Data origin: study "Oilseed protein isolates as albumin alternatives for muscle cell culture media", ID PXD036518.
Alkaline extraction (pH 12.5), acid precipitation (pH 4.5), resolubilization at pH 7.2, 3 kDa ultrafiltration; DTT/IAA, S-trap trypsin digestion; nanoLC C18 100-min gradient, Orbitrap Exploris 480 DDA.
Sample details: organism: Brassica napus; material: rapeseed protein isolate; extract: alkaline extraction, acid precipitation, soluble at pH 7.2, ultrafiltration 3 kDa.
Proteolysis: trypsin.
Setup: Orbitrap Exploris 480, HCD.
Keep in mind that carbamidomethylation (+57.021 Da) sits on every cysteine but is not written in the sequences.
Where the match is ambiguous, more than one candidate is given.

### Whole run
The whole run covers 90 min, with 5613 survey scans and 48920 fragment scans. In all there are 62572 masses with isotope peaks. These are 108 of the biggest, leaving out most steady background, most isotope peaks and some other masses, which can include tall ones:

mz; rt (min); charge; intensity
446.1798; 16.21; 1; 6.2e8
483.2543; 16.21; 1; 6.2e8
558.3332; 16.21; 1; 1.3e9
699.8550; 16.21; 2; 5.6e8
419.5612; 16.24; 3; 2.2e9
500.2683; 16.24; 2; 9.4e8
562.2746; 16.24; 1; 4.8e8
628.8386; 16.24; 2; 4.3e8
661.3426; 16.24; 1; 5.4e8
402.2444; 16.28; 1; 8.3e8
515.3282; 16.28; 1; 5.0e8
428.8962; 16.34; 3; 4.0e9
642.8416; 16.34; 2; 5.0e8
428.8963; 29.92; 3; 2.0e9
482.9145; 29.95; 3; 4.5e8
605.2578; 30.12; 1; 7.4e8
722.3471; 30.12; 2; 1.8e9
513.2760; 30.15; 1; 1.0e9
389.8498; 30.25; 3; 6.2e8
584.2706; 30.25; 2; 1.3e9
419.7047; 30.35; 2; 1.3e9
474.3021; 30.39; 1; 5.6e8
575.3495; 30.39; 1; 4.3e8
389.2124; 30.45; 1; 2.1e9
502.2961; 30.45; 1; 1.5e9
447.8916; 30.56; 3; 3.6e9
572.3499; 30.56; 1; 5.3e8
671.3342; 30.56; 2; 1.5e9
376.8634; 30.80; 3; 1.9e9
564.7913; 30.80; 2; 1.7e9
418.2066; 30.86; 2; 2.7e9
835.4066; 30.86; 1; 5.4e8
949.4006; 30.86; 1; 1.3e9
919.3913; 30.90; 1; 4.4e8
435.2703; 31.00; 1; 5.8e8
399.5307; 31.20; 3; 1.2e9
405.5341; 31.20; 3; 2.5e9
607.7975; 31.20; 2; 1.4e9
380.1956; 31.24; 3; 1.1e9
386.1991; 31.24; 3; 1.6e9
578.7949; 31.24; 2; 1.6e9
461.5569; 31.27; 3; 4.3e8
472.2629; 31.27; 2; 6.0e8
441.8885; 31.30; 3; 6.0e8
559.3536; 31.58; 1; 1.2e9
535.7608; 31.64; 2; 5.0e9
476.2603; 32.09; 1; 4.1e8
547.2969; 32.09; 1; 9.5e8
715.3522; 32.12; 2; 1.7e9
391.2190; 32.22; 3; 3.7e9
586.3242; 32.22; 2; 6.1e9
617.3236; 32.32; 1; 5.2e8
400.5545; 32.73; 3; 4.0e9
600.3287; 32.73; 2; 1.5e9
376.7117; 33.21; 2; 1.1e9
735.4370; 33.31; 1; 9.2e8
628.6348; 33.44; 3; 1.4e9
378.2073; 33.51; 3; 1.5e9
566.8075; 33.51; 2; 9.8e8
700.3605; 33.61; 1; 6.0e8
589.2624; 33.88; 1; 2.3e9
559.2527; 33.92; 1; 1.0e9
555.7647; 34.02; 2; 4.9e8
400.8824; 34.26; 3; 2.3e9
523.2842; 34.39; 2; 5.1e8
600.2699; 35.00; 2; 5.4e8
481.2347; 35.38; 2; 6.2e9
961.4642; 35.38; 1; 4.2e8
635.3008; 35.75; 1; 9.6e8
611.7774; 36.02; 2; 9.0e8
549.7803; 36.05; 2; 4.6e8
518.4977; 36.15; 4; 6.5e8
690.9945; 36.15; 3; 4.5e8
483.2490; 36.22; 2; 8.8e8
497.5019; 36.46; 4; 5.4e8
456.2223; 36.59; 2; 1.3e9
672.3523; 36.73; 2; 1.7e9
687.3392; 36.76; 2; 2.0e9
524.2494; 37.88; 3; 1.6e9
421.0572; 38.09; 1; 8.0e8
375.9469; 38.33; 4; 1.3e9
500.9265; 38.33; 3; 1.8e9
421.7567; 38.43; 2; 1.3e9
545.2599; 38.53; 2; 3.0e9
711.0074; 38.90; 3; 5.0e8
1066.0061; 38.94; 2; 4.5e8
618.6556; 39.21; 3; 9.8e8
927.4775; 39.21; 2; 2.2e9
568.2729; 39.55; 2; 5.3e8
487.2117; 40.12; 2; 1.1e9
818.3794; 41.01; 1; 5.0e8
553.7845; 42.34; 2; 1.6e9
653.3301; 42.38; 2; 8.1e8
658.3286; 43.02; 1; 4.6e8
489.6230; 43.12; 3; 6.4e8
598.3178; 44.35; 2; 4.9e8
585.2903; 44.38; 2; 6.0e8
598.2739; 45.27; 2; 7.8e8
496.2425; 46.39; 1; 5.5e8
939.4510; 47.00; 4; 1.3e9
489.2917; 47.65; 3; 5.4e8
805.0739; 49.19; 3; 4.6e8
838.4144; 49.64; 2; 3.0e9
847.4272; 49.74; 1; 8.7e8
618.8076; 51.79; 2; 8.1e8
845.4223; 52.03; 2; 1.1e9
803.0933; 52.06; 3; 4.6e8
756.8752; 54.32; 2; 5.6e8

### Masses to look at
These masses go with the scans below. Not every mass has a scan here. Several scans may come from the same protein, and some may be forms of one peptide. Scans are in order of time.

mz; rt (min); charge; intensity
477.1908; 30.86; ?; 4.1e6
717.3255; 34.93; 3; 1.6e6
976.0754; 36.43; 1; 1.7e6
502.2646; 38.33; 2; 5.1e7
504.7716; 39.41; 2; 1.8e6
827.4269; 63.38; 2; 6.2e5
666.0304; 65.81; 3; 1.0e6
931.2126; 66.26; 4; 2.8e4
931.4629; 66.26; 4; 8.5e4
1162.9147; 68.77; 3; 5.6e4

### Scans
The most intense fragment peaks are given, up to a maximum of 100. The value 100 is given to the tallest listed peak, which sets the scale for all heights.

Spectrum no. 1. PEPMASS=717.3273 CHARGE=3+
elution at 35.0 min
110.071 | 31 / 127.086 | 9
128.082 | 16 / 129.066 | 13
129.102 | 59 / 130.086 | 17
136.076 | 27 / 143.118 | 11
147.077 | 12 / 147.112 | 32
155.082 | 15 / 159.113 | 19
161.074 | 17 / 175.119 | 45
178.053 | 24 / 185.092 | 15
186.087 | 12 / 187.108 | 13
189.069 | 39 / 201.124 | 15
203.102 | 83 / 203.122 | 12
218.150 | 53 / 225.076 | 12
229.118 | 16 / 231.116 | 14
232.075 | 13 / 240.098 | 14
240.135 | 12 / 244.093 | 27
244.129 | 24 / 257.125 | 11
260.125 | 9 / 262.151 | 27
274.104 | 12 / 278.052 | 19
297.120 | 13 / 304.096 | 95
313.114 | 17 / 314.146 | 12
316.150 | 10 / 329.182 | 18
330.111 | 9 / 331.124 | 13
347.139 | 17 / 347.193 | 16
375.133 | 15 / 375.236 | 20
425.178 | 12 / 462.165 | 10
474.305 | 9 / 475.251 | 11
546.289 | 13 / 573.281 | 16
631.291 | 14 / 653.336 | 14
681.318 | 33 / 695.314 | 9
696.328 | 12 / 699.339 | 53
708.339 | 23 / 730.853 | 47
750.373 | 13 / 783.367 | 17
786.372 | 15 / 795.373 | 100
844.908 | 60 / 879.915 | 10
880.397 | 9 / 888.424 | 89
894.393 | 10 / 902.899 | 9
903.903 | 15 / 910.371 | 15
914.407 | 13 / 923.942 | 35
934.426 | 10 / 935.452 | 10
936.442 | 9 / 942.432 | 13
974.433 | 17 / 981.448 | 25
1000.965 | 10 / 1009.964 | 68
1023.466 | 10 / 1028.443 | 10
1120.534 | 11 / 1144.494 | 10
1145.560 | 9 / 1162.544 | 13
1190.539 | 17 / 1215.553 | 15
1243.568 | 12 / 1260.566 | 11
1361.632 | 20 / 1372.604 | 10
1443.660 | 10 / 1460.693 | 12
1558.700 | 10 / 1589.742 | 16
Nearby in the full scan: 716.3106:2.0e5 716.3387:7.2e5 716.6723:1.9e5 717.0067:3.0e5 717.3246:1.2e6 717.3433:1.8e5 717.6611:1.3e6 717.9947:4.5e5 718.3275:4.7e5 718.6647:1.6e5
Ions assigned: y1 147.11, y2 218.15, y3 347.19, y4 475.25, y5 546.29, y10 1145.56, y10 2+ 573.28, y12 1361.63, y12 2+ 681.32, y13 1460.69, y13 2+ 730.85, y14 1589.74, y14 2+ 795.37, y15 2+ 844.91, y16 2+ 888.42, y17 2+ 923.94, y18 2+ 981.45, y19 2+ 1009.96, b2 189.07, b3 304.10, b4 375.13, b5 462.17, y1-H2O 129.10, y1-NH3 130.09, y2-NH3 201.12, y3-H2O 329.18, y13-NH3 1443.66, y14-H2O 2+ 786.37, y16-NH3 2+ 879.92, y19-H2O 2+ 1000.97, a2 161.07, a4 347.14, int. SV-CO 159.11, int. SV 187.11, int. VE 229.12, int. DAS 274.10, int. SVE 316.15, int. GDAS 331.12
Proposed sequence: MGDASVEVTDENREAAQEAK
Confidence in the match: very high
Alternative assignments: none
Another precursor seems to contribute: DQYNMSGQNYSK (2+, m/z 717.80): b2 244.09, y6 696.33, y7 783.37, y8 914.41, y9 1028.44

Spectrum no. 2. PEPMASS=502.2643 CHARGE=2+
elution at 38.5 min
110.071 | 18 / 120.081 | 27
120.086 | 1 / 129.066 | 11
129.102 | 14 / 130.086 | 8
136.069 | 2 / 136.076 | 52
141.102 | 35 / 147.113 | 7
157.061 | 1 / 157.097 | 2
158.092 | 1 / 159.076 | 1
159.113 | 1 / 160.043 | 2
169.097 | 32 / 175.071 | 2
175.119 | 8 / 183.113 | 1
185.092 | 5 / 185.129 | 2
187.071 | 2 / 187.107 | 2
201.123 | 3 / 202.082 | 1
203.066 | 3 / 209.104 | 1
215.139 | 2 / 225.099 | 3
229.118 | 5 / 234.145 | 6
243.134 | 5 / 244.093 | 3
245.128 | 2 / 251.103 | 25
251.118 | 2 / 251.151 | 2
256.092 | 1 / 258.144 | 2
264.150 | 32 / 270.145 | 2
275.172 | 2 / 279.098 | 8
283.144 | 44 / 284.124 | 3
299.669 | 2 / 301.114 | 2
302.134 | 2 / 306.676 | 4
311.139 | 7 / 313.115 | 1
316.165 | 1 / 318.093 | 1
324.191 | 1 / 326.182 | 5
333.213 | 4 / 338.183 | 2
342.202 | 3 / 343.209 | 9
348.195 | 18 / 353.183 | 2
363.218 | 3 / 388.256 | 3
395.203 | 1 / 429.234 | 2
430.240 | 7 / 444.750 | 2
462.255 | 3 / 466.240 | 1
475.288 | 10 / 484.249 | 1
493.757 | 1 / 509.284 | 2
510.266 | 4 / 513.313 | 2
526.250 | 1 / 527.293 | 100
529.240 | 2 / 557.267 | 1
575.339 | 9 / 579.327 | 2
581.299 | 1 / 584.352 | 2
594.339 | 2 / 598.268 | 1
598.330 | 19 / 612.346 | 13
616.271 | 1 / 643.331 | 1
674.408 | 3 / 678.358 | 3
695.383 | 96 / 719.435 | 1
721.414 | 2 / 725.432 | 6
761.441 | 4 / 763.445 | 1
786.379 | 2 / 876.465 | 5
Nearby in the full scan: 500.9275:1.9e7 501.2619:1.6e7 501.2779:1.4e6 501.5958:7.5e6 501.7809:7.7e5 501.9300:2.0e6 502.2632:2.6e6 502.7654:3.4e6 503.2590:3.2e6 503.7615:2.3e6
Ions assigned: y1 147.11, y3 275.17, y4 388.26, y5 475.29, y6 612.35, y6 2+ 306.68, y7 725.43, y7 2+ 363.22, y8 2+ 444.75, b2 279.10, b4 529.24, b5 616.27, b7 786.38, y1-H2O 129.10, y1-NH3 130.09, y2-NH3 201.12, y3-NH3 258.14, y6-H2O 594.34, b5-H2O 598.27, a2 251.10, int. LHS 338.18, int. HSLG 395.20, imm(H) 110.07, imm(Y) 136.08
Proposed sequence: DYLHSLGAK
Confidence in the match: very high
Alternative assignments: none
Another precursor seems to contribute: IEVWDHHAPQLR (3+, m/z 500.93): y1 175.12, b2 243.13, b3 342.20, y4 513.31, y5 584.35, y6 721.41

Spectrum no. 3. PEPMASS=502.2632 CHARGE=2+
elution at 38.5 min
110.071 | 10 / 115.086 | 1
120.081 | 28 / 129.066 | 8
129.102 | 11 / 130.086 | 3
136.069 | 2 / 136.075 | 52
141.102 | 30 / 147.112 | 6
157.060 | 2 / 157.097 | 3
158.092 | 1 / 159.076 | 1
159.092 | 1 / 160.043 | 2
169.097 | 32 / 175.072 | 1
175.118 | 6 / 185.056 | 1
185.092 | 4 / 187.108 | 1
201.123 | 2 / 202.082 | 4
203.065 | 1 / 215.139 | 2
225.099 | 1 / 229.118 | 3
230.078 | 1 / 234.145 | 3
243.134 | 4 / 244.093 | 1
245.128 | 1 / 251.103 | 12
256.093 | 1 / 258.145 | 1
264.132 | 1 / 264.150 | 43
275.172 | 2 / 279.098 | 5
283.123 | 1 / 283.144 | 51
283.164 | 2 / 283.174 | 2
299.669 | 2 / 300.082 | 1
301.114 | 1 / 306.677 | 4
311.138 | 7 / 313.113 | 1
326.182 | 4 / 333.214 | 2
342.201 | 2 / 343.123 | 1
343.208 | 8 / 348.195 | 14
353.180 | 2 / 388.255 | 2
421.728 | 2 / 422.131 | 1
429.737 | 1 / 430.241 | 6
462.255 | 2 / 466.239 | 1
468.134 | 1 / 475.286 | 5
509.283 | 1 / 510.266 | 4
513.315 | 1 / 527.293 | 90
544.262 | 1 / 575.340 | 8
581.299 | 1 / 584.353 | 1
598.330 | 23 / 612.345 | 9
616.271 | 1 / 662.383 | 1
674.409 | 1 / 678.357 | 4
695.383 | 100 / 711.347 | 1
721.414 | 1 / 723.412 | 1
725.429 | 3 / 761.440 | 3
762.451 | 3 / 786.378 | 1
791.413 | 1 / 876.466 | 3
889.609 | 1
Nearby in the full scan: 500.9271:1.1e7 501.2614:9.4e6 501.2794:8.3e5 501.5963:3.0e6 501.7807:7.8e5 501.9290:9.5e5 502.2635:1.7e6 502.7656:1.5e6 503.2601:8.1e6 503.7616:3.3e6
The same precursor as scan 2 and at about the same time. Recurring here: that scan's b7, y1, y3, y4, y5, y6, y6 2+ and y7.
Ions assigned: y1 147.11, y3 275.17, y4 388.26, y5 475.29, y6 612.35, y6 2+ 306.68, y7 725.43, b2 279.10, b5 616.27, b7 786.38, y1-H2O 129.10, y1-NH3 130.09, y2-NH3 201.12, y3-NH3 258.15, b6-H2O 711.35, a2 251.10, imm(H) 110.07, imm(Y) 136.08
Proposed sequence: DYLHSLGAK
Confidence in the match: very high
Alternative assignments: none
Another precursor seems to contribute: IEVWDHHAPQLR (3+, m/z 500.93): y1 175.12, b2 243.13, b3 342.20, y4 513.32, y5 584.35, y6 721.41

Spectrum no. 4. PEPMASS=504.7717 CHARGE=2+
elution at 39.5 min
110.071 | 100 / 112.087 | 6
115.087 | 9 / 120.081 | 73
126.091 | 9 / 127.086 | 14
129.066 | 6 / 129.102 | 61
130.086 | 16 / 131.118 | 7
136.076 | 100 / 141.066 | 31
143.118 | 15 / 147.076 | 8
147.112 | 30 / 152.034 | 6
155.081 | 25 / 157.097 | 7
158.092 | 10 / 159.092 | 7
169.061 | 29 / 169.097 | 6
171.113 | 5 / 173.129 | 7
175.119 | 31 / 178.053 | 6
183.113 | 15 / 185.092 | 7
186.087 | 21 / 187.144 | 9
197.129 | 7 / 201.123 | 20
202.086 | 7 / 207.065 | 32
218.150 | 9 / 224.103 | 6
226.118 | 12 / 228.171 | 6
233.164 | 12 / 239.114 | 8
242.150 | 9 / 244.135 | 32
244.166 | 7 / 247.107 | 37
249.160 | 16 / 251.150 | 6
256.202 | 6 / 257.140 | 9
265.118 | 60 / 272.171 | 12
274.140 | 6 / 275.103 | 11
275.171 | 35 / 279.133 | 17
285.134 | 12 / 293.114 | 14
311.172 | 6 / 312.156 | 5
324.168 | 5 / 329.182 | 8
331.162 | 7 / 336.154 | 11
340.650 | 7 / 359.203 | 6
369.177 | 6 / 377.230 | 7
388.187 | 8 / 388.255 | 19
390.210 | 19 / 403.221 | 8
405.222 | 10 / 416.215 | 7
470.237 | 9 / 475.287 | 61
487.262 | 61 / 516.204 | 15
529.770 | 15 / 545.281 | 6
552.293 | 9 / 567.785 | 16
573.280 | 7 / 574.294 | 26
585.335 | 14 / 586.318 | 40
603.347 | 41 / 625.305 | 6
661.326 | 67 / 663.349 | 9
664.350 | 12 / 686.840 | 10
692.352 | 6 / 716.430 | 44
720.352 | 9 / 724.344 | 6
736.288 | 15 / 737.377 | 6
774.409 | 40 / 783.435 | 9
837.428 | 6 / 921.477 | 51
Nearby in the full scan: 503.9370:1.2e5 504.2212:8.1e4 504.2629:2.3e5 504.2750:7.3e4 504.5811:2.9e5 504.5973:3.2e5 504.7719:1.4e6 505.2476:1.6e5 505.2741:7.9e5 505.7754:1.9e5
Ions assigned: y1 147.11, y2 218.15, y3 275.17, y4 388.26, y5 475.29, y6 603.35, y7 716.43, b2 293.11, y1-H2O 129.10, y1-NH3 130.09, y2-NH3 201.12, y6-H2O 585.34, y6-NH3 586.32, b2-H2O 275.10, b3-H2O 388.19, a2 265.12, int. LGA 242.15, int. LQS-H2O 311.17, int. LQS 329.18, imm(Y) 136.08
Proposed sequence: EYLQSLGAK
Confidence in the match: very high
Alternative assignments: none

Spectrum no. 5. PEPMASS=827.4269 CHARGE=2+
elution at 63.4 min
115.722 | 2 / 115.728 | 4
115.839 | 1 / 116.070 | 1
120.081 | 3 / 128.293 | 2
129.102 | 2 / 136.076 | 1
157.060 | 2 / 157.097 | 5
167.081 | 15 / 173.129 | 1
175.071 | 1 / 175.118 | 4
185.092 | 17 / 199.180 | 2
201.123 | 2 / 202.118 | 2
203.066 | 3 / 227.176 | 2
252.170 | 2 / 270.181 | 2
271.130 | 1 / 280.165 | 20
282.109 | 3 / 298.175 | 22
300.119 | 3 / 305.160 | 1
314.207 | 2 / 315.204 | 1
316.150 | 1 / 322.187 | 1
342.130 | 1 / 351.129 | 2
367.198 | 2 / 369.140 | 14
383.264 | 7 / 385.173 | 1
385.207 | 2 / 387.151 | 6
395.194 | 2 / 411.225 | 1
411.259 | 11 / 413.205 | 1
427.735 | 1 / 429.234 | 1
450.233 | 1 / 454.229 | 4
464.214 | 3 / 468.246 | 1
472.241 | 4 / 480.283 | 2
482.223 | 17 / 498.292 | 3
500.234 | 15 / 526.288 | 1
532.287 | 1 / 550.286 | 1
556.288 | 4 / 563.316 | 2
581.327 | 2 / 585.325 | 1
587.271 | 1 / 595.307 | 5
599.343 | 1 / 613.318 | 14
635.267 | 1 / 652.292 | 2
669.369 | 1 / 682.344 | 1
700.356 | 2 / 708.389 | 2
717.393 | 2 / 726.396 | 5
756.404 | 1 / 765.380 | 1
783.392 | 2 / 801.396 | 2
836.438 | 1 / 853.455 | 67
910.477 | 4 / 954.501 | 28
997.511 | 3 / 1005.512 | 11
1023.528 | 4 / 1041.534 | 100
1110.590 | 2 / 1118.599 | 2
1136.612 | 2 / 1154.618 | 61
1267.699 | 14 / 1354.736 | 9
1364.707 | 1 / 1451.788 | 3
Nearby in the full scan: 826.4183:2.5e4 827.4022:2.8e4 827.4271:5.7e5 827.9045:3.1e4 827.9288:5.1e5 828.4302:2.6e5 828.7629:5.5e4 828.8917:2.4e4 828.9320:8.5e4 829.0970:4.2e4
Ions assigned: y1 175.12, y2 322.19, y4 556.29, y5 669.37, y6 756.40, y7 853.46, y8 954.50, y9 1041.53, y10 1154.62, y11 1267.70, y12 1354.74, y13 1451.79, y13 2+ 726.40, b2 203.07, b3 300.12, b4 387.15, b5 500.23, b6 613.32, b7 700.36, b8 801.40, y2-NH3 305.16, y9-H2O 1023.53, y10-H2O 1136.61, y13-H2O 2+ 717.39, b3-H2O 282.11, b4-H2O 369.14, b5-H2O 482.22, b6-H2O 595.31, b7-H2O 682.34, b8-H2O 783.39, a2 175.07, a5 472.24, a6 585.33, int. PS-CO 157.10, int. PS-H2O 167.08, int. SL-CO 173.13, int. PS 185.09, int. LL-CO 199.18, int. SL 201.12, int. LL 227.18, int. PSL-H2O 280.17, int. PSL 298.18, int. SLL 314.21, int. PSLS 385.21, int. PSLL 411.26, int. DPSL 413.21, int. PSLLS 498.29, int. PSLLST 599.34, imm(F) 120.08
Proposed sequence: SDPSLLSTPSLSFFR
Confidence in the match: very high
Alternative assignments: none

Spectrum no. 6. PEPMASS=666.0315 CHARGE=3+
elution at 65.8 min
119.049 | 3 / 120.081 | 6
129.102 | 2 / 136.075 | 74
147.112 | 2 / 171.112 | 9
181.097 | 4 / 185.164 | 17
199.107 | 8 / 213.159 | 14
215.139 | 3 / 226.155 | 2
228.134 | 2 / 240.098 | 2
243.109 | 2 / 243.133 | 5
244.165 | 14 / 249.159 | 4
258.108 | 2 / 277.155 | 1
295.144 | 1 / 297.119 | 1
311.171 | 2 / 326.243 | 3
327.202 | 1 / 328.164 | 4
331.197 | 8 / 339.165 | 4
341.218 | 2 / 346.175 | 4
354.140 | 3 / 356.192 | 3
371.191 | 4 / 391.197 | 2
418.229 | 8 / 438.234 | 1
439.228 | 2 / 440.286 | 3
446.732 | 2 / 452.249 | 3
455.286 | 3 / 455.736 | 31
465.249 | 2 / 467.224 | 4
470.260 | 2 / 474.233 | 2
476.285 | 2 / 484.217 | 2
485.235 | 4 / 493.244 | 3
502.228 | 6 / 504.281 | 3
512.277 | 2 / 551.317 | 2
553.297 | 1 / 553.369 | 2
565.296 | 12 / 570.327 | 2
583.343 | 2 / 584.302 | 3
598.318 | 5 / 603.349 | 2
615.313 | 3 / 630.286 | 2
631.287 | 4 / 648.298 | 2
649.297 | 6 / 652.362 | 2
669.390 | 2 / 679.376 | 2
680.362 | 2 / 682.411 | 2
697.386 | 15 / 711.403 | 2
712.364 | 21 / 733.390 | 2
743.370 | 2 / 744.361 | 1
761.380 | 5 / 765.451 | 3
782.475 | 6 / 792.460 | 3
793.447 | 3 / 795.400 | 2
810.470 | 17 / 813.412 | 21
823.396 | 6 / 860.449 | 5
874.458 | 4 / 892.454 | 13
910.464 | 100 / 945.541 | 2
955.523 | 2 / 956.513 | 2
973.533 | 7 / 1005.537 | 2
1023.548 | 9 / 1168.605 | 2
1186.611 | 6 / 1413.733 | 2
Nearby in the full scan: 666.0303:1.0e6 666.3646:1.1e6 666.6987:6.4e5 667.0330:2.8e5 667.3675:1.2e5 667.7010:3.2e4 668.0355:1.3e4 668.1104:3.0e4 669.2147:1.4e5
Ions assigned: y1 147.11, y2 244.17, y4 2+ 228.13, y6 2+ 341.22, y7 810.47, b7 813.41, y1-H2O 129.10, y2-H2O 226.16, y4-NH3 438.23, y5-NH3 551.32, y7-H2O 792.46, y7-NH3 793.45, b7-H2O 795.40, b10-NH3 1168.61
Proposed sequence: RLVEADELKMEIIPNPK picked at isotope +1
Confidence in the match: low
Alternative assignments: LVIEQGGLYLPTFFSSPK [very low]; RLVEADELKMEIIPN(deam)PK [very low]

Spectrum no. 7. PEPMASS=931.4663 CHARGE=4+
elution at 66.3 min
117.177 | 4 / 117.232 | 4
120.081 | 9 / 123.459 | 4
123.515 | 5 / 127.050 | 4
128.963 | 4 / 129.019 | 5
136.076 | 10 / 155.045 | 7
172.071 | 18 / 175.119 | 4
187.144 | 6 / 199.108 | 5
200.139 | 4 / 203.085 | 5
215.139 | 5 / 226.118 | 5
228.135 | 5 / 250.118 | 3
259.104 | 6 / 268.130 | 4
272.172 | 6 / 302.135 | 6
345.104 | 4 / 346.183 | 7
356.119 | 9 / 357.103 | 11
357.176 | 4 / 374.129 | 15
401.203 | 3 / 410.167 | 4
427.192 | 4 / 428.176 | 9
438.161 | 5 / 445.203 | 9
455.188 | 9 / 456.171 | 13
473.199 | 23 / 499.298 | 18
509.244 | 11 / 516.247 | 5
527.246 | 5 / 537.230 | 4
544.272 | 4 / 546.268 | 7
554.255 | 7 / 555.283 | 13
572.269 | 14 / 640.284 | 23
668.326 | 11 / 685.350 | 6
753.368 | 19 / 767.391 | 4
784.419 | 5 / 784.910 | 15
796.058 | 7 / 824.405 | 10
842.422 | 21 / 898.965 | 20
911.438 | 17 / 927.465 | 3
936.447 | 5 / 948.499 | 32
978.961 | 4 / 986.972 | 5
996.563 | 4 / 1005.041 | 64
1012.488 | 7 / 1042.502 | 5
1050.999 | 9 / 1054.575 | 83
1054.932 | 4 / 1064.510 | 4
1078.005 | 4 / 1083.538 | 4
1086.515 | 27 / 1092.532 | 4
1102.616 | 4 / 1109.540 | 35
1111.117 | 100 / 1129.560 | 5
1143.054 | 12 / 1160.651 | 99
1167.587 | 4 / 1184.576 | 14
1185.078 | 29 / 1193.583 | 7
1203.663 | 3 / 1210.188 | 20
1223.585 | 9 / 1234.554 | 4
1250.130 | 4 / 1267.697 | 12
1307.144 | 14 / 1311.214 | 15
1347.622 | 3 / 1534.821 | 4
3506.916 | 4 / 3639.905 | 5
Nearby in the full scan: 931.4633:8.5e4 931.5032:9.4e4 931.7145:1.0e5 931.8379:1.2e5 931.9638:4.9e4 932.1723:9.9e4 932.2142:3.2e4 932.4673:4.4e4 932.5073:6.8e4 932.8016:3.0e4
Ions assigned: y1 175.12, y3 346.18, y4 509.24, y5 640.28, y6 753.37, y7 824.41, y8 911.44, y9 1012.49, y10 1109.54, y11 1223.59, b2 203.09, b5 516.25, b10 1064.51, b17 2+ 936.45, b18 2+ 986.97, b19 2+ 1051.00, b20 2+ 1086.52, b21 2+ 1143.05, b22 2+ 1193.58, b22 3+ 796.06, b23 2+ 1250.13, b24 2+ 1307.14, y10-H2O 2+ 546.27, y14-NH3 2+ 767.39, b20-NH3 2+ 1078.01, b22-H2O 2+ 1184.58, b22-NH3 2+ 1185.08, int. PTSA 357.18, int. EALS 401.20, imm(F) 120.08, imm(Y) 136.08
Proposed sequence: AMEALSEGKFDEAIEHLTQAITLNPTSAIMYGNR picked at isotope +1
Confidence in the match: very high
Alternative assignments: none

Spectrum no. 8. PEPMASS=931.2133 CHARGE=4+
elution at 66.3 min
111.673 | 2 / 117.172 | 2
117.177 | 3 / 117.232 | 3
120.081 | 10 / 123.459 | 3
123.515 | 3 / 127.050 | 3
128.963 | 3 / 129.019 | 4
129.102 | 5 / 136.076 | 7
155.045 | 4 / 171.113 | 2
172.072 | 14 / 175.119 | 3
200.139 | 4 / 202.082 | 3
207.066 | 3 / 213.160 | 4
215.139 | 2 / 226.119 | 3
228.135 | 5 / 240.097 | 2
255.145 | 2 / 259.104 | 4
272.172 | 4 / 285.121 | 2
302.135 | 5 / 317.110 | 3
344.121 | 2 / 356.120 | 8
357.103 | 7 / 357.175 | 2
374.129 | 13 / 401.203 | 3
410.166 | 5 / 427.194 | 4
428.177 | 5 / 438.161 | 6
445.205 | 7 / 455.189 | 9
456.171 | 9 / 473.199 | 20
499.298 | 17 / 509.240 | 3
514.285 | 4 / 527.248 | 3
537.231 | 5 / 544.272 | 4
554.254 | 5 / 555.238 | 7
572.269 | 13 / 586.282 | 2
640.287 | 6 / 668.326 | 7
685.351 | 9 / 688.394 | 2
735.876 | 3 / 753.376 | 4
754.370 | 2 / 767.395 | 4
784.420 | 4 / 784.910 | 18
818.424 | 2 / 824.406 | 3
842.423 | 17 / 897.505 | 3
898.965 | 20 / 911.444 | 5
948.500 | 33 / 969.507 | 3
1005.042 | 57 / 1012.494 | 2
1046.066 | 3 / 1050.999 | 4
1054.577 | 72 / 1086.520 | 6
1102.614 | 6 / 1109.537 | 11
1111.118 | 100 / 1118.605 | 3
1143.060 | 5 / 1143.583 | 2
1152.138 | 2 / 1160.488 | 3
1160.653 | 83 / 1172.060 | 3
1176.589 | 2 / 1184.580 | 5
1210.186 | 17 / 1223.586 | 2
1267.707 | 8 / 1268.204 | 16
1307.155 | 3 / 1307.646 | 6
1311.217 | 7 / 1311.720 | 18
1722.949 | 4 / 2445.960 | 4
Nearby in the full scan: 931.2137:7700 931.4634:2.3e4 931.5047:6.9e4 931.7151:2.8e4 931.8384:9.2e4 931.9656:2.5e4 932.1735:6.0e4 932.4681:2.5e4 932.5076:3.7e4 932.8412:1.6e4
Ions assigned: y1 175.12, y4 509.24, y5 640.29, y6 753.38, y7 824.41, y8 911.44, y9 1012.49, y10 1109.54, y11 1223.59, b19 2+ 1051.00, b20 2+ 1086.52, b21 2+ 1143.06, b24 2+ 1307.16, y14-NH3 2+ 767.40, b22-H2O 2+ 1184.58, imm(F) 120.08, imm(Y) 136.08, b24 2+ isotope 1307.65
Proposed sequence: AMEALSEGKFDEAIEHLTQAITLNPTSAIMYGNR
Confidence in the match: high
Alternative assignments: none
Another precursor seems to contribute: GNSDVVIVIVLDVTNRENQLDQVPR (3+, m/z 931.50): b2 172.07, b3 259.10, y2 272.17, b4 374.13, b5 473.20, y4 499.30, b6 572.27, b7 685.35, b8 784.42, b9 897.51, y8 969.51

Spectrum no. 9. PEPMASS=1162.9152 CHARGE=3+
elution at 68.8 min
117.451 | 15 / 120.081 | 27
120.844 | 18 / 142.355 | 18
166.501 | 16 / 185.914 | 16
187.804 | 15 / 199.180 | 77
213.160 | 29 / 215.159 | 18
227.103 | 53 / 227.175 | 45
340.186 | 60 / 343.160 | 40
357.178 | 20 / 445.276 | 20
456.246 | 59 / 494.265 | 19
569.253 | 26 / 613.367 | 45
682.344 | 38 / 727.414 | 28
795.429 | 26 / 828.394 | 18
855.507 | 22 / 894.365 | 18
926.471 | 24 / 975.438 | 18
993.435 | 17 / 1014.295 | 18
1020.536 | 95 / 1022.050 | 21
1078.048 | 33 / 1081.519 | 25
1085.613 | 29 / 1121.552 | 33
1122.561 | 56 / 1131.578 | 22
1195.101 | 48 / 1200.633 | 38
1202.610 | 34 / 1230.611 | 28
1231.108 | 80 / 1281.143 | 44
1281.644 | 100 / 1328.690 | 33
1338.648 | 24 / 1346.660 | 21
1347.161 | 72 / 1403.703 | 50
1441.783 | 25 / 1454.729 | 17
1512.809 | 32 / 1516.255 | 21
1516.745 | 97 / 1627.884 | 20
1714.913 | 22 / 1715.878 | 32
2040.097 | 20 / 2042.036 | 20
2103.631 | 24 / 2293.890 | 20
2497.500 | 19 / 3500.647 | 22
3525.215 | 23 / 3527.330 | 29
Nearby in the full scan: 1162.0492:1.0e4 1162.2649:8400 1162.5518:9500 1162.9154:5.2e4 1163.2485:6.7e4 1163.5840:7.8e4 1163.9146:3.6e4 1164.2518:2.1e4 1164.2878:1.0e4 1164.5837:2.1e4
Ions assigned: y4 445.28, y6 613.37, y7 727.41, y8 855.51, y10 1085.61, y11 1200.63, y12 1328.69, y13 1441.78, y14 1512.81, y16 1714.91, y19 2+ 1020.54, y20 2+ 1078.05, y21 2+ 1121.55, y22 2+ 1195.10, y23 2+ 1230.61, y24 2+ 1281.14, y25 2+ 1346.66, y28 2+ 1516.26, b2 227.18, b4 456.25, b6 682.34, b7 795.43, b8 926.47, b10-NH3 1081.52, a2 199.18, int. PE 227.10, int. PEL 340.19, int. LND 343.16, int. LQD 357.18, imm(F) 120.08, y23 2+ isotope 1231.11, y24 2+ isotope 1281.64
Proposed sequence: ILNDPELMTAFSDPEVMAALQDVMKNPANLAK
Confidence in the match: very high
Alternative assignments: none

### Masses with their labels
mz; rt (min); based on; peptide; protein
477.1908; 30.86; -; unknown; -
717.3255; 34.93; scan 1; MGDASVEVTDENREAAQEAK; a variant or close relative of STI1 domain-containing protein (A0ABQ8CDP1)
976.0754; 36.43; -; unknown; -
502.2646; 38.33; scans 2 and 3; DYLHSLGAK; a variant or close relative of STI1 domain-containing protein (A0ABQ8CDP1)
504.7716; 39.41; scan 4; EYLQSLGAK; STI1 domain-containing protein (A0ABQ8CDP1)
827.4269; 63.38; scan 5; SDPSLLSTPSLSFFR; STI1 domain-containing protein (A0ABQ8CDP1)
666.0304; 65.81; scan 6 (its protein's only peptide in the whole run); RLVEADELKMEIIPNPK picked at isotope +1 (uncertain); UTP--glucose-1-phosphate uridylyltransferase (A0ABM3AYC1), if the peptide is right (rests on one peptide)
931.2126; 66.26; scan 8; AMEALSEGKFDEAIEHLTQAITLNPTSAIMYGNR; a variant or close relative of STI1 domain-containing protein (A0ABQ8CDP1)
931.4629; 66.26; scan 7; AMEALSEGKFDEAIEHLTQAITLNPTSAIMYGNR picked at isotope +1; a variant or close relative of STI1 domain-containing protein (A0ABQ8CDP1)
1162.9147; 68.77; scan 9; ILNDPELMTAFSDPEVMAALQDVMKNPANLAK; STI1 domain-containing protein (A0ABQ8CDP1)

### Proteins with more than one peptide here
- Scans 1, 2, 3, 4, 5, 7, 8 and 9: 6 peptides of STI1 domain-containing protein (HID58_029640, A0ABQ8CDP1) or of its close relatives.